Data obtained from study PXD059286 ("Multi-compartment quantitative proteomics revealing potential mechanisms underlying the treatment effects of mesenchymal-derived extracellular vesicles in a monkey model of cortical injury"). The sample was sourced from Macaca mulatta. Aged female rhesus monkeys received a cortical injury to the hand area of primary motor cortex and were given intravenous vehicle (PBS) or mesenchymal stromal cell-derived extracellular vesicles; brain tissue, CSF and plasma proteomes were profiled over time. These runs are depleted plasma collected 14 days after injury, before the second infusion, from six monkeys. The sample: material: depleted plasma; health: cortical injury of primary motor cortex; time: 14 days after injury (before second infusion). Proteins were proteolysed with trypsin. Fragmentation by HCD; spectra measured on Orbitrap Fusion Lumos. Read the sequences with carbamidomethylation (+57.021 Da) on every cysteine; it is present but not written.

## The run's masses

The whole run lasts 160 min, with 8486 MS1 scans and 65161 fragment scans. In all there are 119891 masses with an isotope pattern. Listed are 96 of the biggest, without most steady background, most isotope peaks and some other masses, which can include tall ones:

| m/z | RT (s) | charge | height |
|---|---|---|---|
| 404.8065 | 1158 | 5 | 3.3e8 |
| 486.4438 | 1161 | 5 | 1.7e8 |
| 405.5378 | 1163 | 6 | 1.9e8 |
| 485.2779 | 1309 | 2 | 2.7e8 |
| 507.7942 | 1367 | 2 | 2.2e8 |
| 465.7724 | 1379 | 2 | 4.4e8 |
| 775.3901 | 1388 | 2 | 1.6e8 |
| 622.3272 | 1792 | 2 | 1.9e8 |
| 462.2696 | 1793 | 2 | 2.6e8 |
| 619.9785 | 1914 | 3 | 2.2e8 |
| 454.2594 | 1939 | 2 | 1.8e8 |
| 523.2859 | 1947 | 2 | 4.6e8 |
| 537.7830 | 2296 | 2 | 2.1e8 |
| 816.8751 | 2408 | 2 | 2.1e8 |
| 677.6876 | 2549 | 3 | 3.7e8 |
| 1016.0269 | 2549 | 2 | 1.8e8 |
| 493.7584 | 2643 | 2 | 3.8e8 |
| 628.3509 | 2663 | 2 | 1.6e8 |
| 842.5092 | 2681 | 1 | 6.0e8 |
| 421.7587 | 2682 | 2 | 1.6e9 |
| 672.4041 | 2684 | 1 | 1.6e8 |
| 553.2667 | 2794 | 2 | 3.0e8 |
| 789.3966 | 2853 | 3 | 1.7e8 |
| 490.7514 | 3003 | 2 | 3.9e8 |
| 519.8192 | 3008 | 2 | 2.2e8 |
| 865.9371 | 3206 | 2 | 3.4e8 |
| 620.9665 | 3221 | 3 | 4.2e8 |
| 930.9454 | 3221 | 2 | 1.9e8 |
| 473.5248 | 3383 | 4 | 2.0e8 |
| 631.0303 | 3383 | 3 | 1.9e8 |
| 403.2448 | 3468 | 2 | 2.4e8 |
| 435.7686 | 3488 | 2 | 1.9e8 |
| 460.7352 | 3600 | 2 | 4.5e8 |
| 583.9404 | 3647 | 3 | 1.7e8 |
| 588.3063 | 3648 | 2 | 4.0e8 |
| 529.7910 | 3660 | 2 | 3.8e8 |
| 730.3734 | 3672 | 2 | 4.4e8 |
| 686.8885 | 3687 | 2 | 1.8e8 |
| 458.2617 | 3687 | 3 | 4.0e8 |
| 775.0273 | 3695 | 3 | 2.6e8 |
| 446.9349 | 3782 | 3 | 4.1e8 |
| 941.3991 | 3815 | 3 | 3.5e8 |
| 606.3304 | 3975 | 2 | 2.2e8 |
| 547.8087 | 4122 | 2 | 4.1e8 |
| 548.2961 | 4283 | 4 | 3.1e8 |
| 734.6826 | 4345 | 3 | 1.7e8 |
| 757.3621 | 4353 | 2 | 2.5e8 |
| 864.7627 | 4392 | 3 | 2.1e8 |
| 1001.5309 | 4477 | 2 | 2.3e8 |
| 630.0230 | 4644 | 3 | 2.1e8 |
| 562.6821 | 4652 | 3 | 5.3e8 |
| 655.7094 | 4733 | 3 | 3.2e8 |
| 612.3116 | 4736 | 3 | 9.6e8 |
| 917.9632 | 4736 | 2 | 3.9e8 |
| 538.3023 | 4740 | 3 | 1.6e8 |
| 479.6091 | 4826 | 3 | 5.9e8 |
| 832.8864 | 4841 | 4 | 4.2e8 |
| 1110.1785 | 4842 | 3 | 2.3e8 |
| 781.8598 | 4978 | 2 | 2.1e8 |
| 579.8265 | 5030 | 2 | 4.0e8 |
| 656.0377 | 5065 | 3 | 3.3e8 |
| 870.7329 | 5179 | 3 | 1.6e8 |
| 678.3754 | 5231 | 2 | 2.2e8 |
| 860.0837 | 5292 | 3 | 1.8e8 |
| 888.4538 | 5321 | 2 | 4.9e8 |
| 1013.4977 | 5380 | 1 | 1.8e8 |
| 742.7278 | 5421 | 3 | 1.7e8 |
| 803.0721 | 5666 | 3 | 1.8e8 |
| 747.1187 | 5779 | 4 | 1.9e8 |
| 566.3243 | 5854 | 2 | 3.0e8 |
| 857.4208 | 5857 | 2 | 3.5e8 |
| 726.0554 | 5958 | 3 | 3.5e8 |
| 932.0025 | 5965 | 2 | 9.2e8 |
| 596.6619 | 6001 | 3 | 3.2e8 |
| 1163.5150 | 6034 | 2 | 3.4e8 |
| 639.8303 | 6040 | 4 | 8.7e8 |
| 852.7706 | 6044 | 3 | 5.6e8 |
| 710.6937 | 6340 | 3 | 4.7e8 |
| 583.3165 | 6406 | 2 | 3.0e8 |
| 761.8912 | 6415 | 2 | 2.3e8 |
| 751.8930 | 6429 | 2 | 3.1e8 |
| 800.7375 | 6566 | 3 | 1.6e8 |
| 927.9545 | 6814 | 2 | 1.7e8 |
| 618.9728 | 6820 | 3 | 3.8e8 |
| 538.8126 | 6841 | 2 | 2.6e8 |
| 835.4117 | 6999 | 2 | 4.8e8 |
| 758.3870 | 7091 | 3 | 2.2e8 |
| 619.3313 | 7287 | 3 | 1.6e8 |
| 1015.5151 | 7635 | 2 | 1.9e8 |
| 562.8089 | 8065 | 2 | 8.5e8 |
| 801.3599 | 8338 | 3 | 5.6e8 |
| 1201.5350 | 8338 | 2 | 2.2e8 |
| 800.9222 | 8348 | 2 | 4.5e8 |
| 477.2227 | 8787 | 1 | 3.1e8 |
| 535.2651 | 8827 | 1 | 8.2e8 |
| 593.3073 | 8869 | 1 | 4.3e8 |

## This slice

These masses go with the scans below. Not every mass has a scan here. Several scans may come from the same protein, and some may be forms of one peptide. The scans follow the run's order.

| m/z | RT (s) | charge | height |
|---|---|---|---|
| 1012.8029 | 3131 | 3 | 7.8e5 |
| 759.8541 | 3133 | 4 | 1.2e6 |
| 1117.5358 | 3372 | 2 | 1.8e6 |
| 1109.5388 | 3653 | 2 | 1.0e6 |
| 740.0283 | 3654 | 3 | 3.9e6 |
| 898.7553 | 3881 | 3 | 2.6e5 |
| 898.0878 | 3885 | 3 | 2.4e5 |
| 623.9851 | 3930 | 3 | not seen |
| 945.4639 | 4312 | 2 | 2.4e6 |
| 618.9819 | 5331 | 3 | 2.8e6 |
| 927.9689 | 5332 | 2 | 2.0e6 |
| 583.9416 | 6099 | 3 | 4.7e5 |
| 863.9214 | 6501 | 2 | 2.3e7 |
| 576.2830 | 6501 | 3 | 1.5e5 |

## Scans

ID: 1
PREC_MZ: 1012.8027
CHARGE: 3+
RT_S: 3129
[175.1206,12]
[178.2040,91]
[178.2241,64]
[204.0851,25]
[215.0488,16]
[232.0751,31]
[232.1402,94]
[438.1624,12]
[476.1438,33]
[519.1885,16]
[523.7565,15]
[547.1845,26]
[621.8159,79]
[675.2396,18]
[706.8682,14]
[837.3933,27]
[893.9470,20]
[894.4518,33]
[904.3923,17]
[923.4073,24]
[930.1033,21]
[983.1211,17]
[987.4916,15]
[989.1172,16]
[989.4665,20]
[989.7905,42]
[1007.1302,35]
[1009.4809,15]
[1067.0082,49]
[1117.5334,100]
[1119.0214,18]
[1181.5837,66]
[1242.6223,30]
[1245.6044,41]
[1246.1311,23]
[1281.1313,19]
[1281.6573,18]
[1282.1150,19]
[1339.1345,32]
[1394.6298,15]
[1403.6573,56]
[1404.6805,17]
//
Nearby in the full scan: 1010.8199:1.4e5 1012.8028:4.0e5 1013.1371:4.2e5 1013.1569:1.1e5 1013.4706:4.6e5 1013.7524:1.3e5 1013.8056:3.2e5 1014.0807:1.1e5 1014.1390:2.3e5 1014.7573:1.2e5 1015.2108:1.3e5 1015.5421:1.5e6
Interpreted peaks: 175.1206 y_1+ +R | 232.1402 y_2+ +G | 523.7565 y_10++ | 1242.6223 y_12+ +PV | 621.8159 y_12++ | 706.8682 y_14++ +GI | 837.3933 y_16++ +TC | 893.9470 y_17++ +I | 1067.0082 y_20++ +CSV | 1117.5334 y_21++ +T | 1181.5837 y_22++ +K | 1245.6044 y_23++ +Q | 1281.1313 y_24++ +A | 989.1172 y_27+++ +CED | 232.0751 b_2+ +AC | 476.1438 b_4+ +ED | 547.1845 b_5+ +A | 675.2396 b_6+ +Q | 904.3923 b_8+ +KT | 1394.6298 b_26-NH3++ | 519.1885 a_5+ | 1007.1302 prec-NH3+++ | 894.4518 y_17++ isotope
Peptide matches:
1. ACEDAQKTCSVITCGIPVTNGTP[Oxidation]GRDGR	doubtful, 35%
2. something else	leaning, 65%
From: Mannose-binding protein C (MBL1, A0A5F7ZTL1), if the peptide is right

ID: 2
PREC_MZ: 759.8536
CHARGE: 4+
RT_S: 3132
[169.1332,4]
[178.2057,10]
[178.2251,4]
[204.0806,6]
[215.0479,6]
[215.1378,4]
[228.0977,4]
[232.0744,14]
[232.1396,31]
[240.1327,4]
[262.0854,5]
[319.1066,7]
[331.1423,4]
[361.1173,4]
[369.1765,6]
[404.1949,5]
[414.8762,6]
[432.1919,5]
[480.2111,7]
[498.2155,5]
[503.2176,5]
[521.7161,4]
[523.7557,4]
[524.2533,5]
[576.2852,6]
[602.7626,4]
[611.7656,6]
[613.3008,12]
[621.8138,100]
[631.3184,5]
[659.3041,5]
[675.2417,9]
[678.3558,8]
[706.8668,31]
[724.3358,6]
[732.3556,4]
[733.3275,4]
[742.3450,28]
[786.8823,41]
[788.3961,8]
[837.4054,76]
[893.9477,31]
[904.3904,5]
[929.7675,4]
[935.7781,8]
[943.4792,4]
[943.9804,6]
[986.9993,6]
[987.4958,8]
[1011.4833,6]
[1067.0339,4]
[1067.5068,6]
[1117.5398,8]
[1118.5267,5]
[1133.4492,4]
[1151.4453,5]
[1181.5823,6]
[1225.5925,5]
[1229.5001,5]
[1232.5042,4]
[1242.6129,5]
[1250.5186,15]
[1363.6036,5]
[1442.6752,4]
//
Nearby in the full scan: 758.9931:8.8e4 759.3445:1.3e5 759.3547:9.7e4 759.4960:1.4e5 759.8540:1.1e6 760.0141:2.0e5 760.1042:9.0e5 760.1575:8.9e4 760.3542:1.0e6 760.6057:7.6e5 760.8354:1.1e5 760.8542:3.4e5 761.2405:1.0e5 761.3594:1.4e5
Interpreted peaks: 232.1396 y_2+ +GR | 523.7557 y_10++ | 1242.6129 y_12+ +PV | 621.8138 y_12++ | 414.8762 y_12+++ | 678.3558 y_13++ +I | 706.8668 y_14++ +G | 786.8823 y_15++ +C | 837.4054 y_16++ +T | 893.9477 y_17++ +I | 943.4792 y_18++ +V | 986.9993 y_19++ +S | 1117.5398 y_21++ +TC | 1181.5823 y_22++ +K | 935.7781 y_26+++ | 232.0744 b_2+ +AC | 361.1173 b_3+ +E | 675.2417 b_6+ +DAQ | 904.3904 b_8+ +KT | 1151.4453 b_10+ +CS | 1250.5186 b_11+ +V | 1363.6036 b_12+ +I | 1225.5925 y_12-NH3+ | 613.3008 y_12-NH3++ | 1133.4492 b_10-H2O+ | 1232.5042 b_11-H2O+ | 204.0806 a_2+ | 215.1378 internal-IT | 262.0854 internal-TC | 319.1066 internal-TCG | 331.1423 internal-CGI | 432.1919 internal-ITCG | 524.2533 y_10++ isotope | 943.9804 y_18++ isotope | 987.4958 y_19++ isotope
Peptide matches:
1. ACEDAQKTCSVITCGIPVTNGTP[Oxidation]GRDGR	tentative, 55%
2. something else	tentative, 45%
From: Mannose-binding protein C (MBL1, A0A5F7ZTL1), if the peptide is right

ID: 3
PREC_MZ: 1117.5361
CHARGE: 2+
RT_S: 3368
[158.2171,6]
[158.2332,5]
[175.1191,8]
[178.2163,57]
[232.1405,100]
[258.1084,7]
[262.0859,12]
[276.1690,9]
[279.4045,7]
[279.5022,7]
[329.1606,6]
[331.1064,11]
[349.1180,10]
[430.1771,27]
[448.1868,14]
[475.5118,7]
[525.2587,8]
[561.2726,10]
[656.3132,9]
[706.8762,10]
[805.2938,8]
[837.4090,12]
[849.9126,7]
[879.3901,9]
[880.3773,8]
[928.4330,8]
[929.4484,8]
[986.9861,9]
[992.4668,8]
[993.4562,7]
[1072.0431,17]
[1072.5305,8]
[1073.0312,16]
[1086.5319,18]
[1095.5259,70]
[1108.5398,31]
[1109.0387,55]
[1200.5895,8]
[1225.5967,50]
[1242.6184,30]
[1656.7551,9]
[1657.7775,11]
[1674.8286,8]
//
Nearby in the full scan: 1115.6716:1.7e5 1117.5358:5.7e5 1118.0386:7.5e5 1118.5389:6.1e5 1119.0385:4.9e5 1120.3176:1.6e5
Interpreted peaks: 175.1191 y_1+ +R | 232.1405 y_2+ +G | 1242.6184 y_12+ | 837.4090 y_16++ | 262.0859 b_2+ +TC | 349.1180 b_3+ +S | 448.1868 b_4+ +V | 561.2726 b_5+ +I | 329.1606 y_3-H2O+ | 656.3132 y_6-NH3+ | 928.4330 y_9-NH3+ | 1225.5967 y_12-NH3+ | 331.1064 b_3-H2O+ | 430.1771 b_4-H2O+ | 993.4562 b_19-NH3++ | 1108.5398 prec-H2O++ | 1109.0387 prec-H2O++ isotope
Peptide matches:
1. TCSVITCGIPVTNGTP[Oxidation]GRDGR	tentative, 40%
2. something else	tentative, 60%
From: Mannose-binding protein C (MBL1, A0A5F7ZTL1), if the peptide is right

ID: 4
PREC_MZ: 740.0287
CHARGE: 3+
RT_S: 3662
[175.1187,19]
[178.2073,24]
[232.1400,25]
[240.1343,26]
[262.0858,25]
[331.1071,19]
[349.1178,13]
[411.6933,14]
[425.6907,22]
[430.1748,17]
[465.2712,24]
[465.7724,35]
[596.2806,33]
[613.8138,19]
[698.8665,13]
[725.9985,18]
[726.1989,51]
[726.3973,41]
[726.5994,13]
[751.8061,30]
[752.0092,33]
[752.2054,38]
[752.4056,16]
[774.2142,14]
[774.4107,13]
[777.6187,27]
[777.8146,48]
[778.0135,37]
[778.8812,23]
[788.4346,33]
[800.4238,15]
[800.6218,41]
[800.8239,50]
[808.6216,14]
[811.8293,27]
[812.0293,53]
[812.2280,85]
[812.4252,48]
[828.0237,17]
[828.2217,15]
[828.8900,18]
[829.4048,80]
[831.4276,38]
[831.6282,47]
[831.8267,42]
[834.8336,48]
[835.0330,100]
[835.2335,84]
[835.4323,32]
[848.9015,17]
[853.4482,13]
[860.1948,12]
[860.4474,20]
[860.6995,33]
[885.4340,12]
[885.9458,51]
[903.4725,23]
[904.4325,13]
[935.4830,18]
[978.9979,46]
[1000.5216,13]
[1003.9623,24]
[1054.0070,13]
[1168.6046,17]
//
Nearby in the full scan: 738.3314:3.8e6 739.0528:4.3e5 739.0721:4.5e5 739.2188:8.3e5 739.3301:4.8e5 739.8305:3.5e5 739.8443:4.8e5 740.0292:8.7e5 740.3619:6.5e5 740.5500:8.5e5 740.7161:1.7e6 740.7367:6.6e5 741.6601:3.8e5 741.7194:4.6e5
Interpreted peaks: 175.1187 y_1+ +R | 232.1400 y_2+ +G | 613.8138 y_12++ | 698.8665 y_14++ +GI | 778.8812 y_15++ +C | 829.4048 y_16++ +T | 885.9458 y_17++ +I | 935.4830 y_18++ +V | 978.9979 y_19++ +S | 262.0858 b_2+ +TC | 349.1178 b_3+ +S | 331.1071 b_3-H2O+ | 430.1748 b_4-H2O+
Peptide matches:
1. TCSVITCGIPVTNGTPGRDGR	fairly confident, 90%
From: Mannose-binding protein C (MBL1, A0A5F7ZTL1)

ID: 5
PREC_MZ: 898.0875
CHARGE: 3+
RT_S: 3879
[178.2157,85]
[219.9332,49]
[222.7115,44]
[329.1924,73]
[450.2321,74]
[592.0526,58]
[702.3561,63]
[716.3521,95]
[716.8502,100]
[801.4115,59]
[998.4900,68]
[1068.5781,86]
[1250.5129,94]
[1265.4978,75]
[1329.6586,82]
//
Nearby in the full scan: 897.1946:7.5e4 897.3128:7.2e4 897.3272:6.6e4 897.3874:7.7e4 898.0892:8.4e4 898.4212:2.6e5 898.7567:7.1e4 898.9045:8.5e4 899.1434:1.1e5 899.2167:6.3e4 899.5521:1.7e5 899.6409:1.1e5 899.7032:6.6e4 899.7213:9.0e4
Interpreted peaks: 329.1924 y_3+ +PGR | 702.3561 y_7+ | 1068.5781 y_11+ | 1329.6586 y_13+ +TC | 1250.5129 b_11+
Peptide matches:
1. ACEDAQKTCSVITCGIPVTNGTPGR	fairly confident, 90%
From: Mannose-binding protein C (MBL1, A0A5F7ZTL1)

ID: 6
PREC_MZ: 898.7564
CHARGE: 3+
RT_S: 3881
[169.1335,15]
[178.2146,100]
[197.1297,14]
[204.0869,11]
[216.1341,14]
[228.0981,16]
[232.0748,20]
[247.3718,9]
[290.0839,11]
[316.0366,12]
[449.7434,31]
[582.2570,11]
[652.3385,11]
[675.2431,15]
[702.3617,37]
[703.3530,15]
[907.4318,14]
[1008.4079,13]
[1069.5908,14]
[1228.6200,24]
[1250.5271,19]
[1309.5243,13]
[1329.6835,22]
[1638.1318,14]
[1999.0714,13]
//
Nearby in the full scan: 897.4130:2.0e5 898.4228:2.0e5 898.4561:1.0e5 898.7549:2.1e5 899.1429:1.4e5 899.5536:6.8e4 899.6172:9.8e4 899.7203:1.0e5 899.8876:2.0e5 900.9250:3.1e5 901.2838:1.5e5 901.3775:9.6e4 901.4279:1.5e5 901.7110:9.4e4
Interpreted peaks: 702.3617 y_7+ | 449.7434 y_9++ +PV | 1228.6200 y_12+ +CGI | 1329.6835 y_13+ +T | 232.0748 b_2+ +AC | 675.2431 b_6+ | 1250.5271 b_11+
Peptide matches:
1. ACEDAQKTCSVITCGIPVTNGTPGR picked at isotope +2	fairly confident, 90%
From: Mannose-binding protein C (MBL1, A0A5F7ZTL1)

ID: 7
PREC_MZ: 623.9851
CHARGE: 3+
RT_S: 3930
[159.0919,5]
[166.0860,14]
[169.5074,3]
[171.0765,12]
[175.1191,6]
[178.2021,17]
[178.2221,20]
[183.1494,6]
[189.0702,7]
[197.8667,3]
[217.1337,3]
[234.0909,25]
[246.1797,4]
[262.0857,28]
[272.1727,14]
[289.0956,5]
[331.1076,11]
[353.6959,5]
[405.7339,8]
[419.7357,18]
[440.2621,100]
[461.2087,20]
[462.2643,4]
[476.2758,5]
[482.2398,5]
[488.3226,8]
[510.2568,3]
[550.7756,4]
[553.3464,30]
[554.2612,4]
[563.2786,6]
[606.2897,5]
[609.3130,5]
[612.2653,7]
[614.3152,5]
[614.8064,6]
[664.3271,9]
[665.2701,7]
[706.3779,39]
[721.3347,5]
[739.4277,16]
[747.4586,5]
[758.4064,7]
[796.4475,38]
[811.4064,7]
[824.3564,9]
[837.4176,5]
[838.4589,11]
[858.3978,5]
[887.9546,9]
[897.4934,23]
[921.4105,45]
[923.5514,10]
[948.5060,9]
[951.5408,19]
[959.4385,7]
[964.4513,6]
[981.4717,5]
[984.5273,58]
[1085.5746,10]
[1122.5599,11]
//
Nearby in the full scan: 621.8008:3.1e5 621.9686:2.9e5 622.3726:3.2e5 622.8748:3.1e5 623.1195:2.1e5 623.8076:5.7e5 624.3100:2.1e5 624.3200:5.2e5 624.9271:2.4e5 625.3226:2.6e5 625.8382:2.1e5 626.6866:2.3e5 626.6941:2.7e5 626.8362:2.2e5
Interpreted peaks: 246.1797 y_2+ +VK | 462.2643 y_4+ +SE | 609.3130 y_5+ +F | 706.3779 y_6+ +P | 353.6959 y_6++ | 981.4717 y_8+ +QM[Oxidation] | 488.3226 b_4+ | 964.4513 y_8-NH3+ | 482.2398 y_8-H2O++
Peptide matches:
1. KLFVTNGEQM[Oxidation]PFSEVK	fairly confident, 90%
From: a variant or close relative of Mannose-binding protein C (MBL1, A0A5F7ZTL1)

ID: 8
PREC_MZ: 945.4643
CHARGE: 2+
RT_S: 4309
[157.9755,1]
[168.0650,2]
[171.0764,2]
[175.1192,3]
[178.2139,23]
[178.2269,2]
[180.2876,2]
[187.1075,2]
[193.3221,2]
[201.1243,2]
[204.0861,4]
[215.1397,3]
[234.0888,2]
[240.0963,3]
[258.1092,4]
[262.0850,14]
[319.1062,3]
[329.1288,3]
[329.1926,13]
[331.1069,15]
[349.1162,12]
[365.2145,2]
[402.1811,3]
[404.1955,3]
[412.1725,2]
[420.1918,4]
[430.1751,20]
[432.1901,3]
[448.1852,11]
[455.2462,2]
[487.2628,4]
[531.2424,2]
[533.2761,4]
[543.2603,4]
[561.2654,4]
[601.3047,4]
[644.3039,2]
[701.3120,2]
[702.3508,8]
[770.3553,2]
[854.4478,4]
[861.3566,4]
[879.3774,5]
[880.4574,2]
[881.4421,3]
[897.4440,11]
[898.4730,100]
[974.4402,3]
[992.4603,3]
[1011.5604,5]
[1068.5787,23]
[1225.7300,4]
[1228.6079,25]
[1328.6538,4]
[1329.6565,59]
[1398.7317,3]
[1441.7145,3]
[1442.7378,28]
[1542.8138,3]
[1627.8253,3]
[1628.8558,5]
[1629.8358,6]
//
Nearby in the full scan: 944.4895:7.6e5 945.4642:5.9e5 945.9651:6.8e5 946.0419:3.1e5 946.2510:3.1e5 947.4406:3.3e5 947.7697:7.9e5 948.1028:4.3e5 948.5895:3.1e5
Relative to scan 4, this peptide measures about 328.15 Da lighter. Recurring here: scan 4's b_2+, b_3+ and y_1+.
Interpreted peaks: 175.1192 y_1+ +R | 329.1926 y_3+ +PG | 487.2628 y_5+ +GT | 601.3047 y_6+ +N | 702.3508 y_7+ +T | 898.4730 y_9+ +PV | 1011.5604 y_10+ +I | 1068.5787 y_11+ +G | 1228.6079 y_12+ +C | 1329.6565 y_13+ +T | 1442.7378 y_14+ +I | 1628.8558 y_16+ +SV | 262.0850 b_2+ +TC | 349.1162 b_3+ +S | 448.1852 b_4+ +V | 561.2654 b_5+ +I | 879.3774 b_8+ +TCG | 992.4603 b_9+ +I | 880.4574 y_9-H2O+ | 881.4421 y_9-NH3+ | 331.1069 b_3-H2O+ | 430.1751 b_4-H2O+ | 543.2603 b_5-H2O+ | 644.3039 b_6-H2O+ | 861.3566 b_8-H2O+ | 974.4402 b_9-H2O+ | 234.0888 a_2+ | 420.1918 a_4+ | 533.2761 a_5+ | 187.1075 internal-SV | 201.1243 internal-VT | 215.1397 internal-IT | 319.1062 internal-TCG | 432.1901 internal-ITCG
Peptide matches:
1. TCSVITCGIPVTNGTPGR	confident, 99%
From: Mannose-binding protein C (MBL1, A0A5F7ZTL1)

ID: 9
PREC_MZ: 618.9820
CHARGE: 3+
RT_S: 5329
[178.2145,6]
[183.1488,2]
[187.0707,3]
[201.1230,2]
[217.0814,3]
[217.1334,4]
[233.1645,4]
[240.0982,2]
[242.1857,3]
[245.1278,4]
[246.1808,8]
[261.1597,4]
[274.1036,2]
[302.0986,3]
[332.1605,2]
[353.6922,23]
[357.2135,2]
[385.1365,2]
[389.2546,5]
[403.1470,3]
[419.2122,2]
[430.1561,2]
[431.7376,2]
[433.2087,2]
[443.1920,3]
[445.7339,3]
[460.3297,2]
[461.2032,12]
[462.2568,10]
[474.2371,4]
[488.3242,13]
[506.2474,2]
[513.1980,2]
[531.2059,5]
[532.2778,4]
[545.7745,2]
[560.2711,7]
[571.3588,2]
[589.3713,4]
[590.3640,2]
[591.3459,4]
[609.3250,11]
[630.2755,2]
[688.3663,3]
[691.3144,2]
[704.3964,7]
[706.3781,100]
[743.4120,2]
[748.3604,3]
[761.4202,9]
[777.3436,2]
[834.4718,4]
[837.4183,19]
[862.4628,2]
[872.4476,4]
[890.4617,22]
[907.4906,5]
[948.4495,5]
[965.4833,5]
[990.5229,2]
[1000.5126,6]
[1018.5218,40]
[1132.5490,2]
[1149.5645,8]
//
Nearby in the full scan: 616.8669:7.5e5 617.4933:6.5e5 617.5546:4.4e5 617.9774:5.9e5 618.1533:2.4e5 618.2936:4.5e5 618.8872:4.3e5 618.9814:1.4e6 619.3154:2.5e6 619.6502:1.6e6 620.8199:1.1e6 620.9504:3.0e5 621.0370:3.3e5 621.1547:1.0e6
Against scan 7, the neutral mass is about 15.01 Da lighter. The peaks in common include scan 7's b_4+, y_2+, y_4+, y_5+, y_6+ and y_6++.
Interpreted peaks: 246.1808 y_2+ +VK | 462.2568 y_4+ +SE | 609.3250 y_5+ +F | 706.3781 y_6+ +P | 353.6922 y_6++ | 837.4183 y_7+ +M | 419.2122 y_7++ | 965.4833 y_8+ +Q | 242.1857 b_2+ +KL | 389.2546 b_3+ +F | 488.3242 b_4+ +V | 589.3713 b_5+ +T | 704.3964 b_6+ +N[Deamidated] | 761.4202 b_7+ +G | 890.4617 b_8+ +E | 445.7339 b_8++ | 1018.5218 b_9+ +Q | 1149.5645 b_10+ +M | 357.2135 y_3-H2O+ | 688.3663 y_6-H2O+ | 948.4495 y_8-NH3+ | 474.2371 y_8-H2O++ | 571.3588 b_5-H2O+ | 743.4120 b_7-H2O+ | 872.4476 b_8-H2O+ | 1000.5126 b_9-H2O+ | 460.3297 a_4+ | 862.4628 a_8+ | 990.5229 a_9+ | 187.0707 internal-GE | 201.1230 internal-VT | 217.0814 internal-TN[Deamidated] | 217.1334 internal-PF-CO | 233.1645 internal-LF-CO | 245.1278 internal-PF | 261.1597 internal-LF | 274.1036 internal-TN[Deamidated]G | 302.0986 internal-N[Deamidated]GE | 332.1605 internal-PFS | 403.1470 internal-TN[Deamidated]GE | 430.1561 internal-N[Deamidated]GEQ | 461.2032 internal-PFSE | 560.2711 internal-PFSEV
Peptide matches:
1. KLFVTN[Deamidated]GEQMPFSEVK	confident, 99%
From: a variant or close relative of Mannose-binding protein C (MBL1, A0A5F7ZTL1)

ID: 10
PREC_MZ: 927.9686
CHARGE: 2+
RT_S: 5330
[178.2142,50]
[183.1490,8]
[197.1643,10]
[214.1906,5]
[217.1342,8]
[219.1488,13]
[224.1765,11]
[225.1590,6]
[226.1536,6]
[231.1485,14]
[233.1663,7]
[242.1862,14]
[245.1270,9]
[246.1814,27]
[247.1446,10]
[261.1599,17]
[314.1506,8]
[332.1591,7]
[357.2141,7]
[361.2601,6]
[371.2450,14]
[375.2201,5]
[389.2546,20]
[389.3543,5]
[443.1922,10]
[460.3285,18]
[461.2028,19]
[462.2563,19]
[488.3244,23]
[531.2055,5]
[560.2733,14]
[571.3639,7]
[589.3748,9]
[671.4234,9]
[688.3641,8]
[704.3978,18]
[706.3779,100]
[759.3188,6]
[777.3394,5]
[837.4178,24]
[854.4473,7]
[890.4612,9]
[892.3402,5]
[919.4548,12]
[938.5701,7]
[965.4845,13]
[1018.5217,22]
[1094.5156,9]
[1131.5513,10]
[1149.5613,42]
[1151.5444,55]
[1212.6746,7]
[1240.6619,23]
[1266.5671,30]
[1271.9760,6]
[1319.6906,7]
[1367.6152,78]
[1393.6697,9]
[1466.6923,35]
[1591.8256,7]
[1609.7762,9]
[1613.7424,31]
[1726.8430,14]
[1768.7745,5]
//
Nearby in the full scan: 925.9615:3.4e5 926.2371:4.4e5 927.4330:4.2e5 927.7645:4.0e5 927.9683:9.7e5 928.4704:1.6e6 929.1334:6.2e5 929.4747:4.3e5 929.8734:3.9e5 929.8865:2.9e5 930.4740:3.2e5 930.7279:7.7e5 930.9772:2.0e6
The same neutral mass as scan 9, at another charge and at about the same time. The peaks in common include that scan's b_8+, b_9+, b_10+, y_2+, y_4+, y_6+, y_7+ and y_8+.
Interpreted peaks: 246.1814 y_2+ +VK | 375.2201 y_3+ +E | 462.2563 y_4+ +S | 706.3779 y_6+ +PF | 837.4178 y_7+ +M | 965.4845 y_8+ +Q | 1094.5156 y_9+ +E | 1151.5444 y_10+ +G | 1266.5671 y_11+ +N[Deamidated] | 1367.6152 y_12+ +T | 1466.6923 y_13+ +V | 1613.7424 y_14+ +F | 1726.8430 y_15+ +L | 242.1862 b_2+ +KL | 389.2546 b_3+ +F | 488.3244 b_4+ +V | 589.3748 b_5+ +T | 704.3978 b_6+ +N[Deamidated] | 890.4612 b_8+ +GE | 1018.5217 b_9+ +Q | 1149.5613 b_10+ +M | 357.2141 y_3-H2O+ | 688.3641 y_6-H2O+ | 224.1765 b_2-H2O+ | 225.1590 b_2-NH3+ | 371.2450 b_3-H2O+ | 571.3639 b_5-H2O+ | 1131.5513 b_10-H2O+ | 214.1906 a_2+ | 361.2601 a_3+ | 460.3285 a_4+ | 919.4548 prec-NH3++ | 217.1342 internal-PF-CO | 219.1488 internal-FV-CO | 233.1663 internal-LF-CO | 245.1270 internal-PF | 247.1446 internal-FV | 261.1599 internal-LF | 314.1506 internal-PFS-H2O | 332.1591 internal-PFS | 461.2028 internal-PFSE | 560.2733 internal-PFSEV
Peptide matches:
1. KLFVTN[Deamidated]GEQMPFSEVK	confident, 99%
From: a variant or close relative of Mannose-binding protein C (MBL1, A0A5F7ZTL1)

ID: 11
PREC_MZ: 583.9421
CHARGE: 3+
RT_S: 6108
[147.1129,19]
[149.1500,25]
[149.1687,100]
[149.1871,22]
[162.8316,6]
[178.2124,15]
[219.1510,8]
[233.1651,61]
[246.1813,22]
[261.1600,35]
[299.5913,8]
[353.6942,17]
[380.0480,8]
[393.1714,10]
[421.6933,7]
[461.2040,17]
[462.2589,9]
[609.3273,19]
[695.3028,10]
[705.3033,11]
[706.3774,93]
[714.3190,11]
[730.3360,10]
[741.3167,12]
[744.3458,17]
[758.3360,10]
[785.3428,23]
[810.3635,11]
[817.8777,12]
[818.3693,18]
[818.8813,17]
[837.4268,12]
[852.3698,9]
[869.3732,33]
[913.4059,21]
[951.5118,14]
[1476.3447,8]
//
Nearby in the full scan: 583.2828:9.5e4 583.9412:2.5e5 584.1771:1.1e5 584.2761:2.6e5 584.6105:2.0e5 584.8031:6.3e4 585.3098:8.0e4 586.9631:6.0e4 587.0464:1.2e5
Relative to scan 10, the neutral mass is about 105.12 Da lighter. Recurring here: that scan's y_2+, y_4+, y_6+ and y_7+. Moved by the same mass: scan 10's b_8+ to 785.3428 (b_7+ here), b_9+ to 913.4059 (b_8+ here).
Interpreted peaks: 147.1129 y_1+ +K | 246.1813 y_2+ +V | 462.2589 y_4+ +SE | 609.3273 y_5+ +F | 706.3774 y_6+ +P | 353.6942 y_6++ | 837.4268 y_7+ +M | 818.8813 y_14++ | 261.1600 b_2+ +LF | 785.3428 b_7+ | 913.4059 b_8+ +Q | 810.3635 y_14-NH3++ | 233.1651 a_2+ | 461.2040 internal-PFSE
Peptide matches:
1. LFVTNGEQMPFSEVK and an aluminium ion in place of three protons (+23.958 Da), position not fixed by the fragments	fairly confident, 90%
From: a variant or close relative of Mannose-binding protein C (MBL1, A0A5F7ZTL1)

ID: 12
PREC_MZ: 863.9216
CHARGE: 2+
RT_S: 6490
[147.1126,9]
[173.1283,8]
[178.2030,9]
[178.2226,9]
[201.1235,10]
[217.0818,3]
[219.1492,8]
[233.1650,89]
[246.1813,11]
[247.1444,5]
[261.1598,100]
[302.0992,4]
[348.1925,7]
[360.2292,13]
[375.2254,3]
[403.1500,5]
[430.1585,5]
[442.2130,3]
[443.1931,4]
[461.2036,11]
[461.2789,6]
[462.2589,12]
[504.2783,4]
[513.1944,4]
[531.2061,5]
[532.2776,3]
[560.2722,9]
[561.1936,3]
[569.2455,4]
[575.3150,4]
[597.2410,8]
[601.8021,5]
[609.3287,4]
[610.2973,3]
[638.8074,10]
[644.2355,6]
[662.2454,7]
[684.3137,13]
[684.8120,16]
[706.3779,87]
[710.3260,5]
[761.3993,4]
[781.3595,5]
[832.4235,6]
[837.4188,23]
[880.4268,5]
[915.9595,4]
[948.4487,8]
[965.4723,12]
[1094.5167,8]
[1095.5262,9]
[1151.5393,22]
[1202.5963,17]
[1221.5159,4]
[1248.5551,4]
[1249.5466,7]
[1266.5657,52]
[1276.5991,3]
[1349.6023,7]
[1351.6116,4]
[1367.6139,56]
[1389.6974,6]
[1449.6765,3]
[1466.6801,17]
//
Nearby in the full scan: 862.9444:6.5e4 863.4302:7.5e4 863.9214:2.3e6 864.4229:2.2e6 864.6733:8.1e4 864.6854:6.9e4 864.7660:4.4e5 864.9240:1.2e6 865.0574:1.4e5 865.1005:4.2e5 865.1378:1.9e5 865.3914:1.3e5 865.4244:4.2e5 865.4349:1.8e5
Relative to scan 10, the neutral mass is about 128.09 Da lighter. Recurring here: that scan's y_6+, y_7+, y_8+, y_9+, y_10+, y_11+, y_12+ and y_13+. Shifted by that mass: that scan's b_3+ to 261.1598 (b_2+ here), b_4+ to 360.2292 (b_3+ here), b_5+ to 461.2789 (b_4+ here).
Interpreted peaks: 147.1126 y_1+ +K | 246.1813 y_2+ +V | 375.2254 y_3+ +E | 462.2589 y_4+ +S | 609.3287 y_5+ +F | 706.3779 y_6+ +P | 837.4188 y_7+ +M | 965.4723 y_8+ +Q | 1094.5167 y_9+ +E | 1151.5393 y_10+ +G | 1266.5657 y_11+ +N[Deamidated] | 1367.6139 y_12+ +T | 684.3137 y_12++ | 1466.6801 y_13+ +V | 261.1598 b_2+ +LF | 360.2292 b_3+ +V | 461.2789 b_4+ +T | 948.4487 y_8-NH3+ | 1249.5466 y_11-NH3+ | 1349.6023 y_12-H2O+ | 1248.5551 b_11-NH3+ | 233.1650 a_2+ | 173.1283 internal-VT-CO | 201.1235 internal-VT | 217.0818 internal-TN[Deamidated] | 219.1492 internal-FV-CO | 247.1444 internal-FV | 302.0992 internal-N[Deamidated]GE | 348.1925 internal-FVT | 430.1585 internal-N[Deamidated]GEQ | 461.2036 internal-PFSE | 560.2722 internal-PFSEV | 684.8120 y_12++ isotope | 1095.5262 y_9+ isotope
Peptide matches:
1. LFVTN[Deamidated]GEQMPFSEVK	confident, 99%
From: a variant or close relative of Mannose-binding protein C (MBL1, A0A5F7ZTL1)

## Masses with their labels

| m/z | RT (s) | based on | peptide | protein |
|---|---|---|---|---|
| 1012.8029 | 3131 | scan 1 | ACEDAQKTCSVITCGIPVTNGTP[Oxidation]GRDGR (only a guess) | MBL1, if the peptide is right |
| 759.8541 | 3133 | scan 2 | ACEDAQKTCSVITCGIPVTNGTP[Oxidation]GRDGR (uncertain) | MBL1, if the peptide is right |
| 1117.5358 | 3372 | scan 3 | TCSVITCGIPVTNGTP[Oxidation]GRDGR (only a guess) | MBL1, if the peptide is right |
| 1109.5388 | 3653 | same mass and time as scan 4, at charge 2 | TCSVITCGIPVTNGTPGRDGR | MBL1 |
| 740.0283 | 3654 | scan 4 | TCSVITCGIPVTNGTPGRDGR | MBL1 |
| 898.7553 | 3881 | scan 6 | ACEDAQKTCSVITCGIPVTNGTPGR picked at isotope +2 | MBL1 |
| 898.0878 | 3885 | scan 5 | ACEDAQKTCSVITCGIPVTNGTPGR | MBL1 |
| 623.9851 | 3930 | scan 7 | KLFVTNGEQM[Oxidation]PFSEVK | a variant or close relative of MBL1 |
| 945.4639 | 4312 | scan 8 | TCSVITCGIPVTNGTPGR | MBL1 |
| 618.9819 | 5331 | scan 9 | KLFVTN[Deamidated]GEQMPFSEVK | a variant or close relative of MBL1 |
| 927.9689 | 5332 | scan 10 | KLFVTN[Deamidated]GEQMPFSEVK | a variant or close relative of MBL1 |
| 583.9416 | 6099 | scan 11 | LFVTNGEQMPFSEVK + an aluminium ion in place of three protons (+23.958 Da) (site open) | a variant or close relative of MBL1 |
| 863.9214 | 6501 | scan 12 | LFVTN[Deamidated]GEQMPFSEVK | a variant or close relative of MBL1 |
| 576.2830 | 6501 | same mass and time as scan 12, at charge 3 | LFVTN[Deamidated]GEQMPFSEVK | a variant or close relative of MBL1 |

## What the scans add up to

- Scans 4, 5, 6, 7, 8, 9, 10, 11 and 12: 5 peptides of Mannose-binding protein C (MBL1, A0A5F7ZTL1) or of its close relatives. Scans 1, 2 and 3 may belong here too.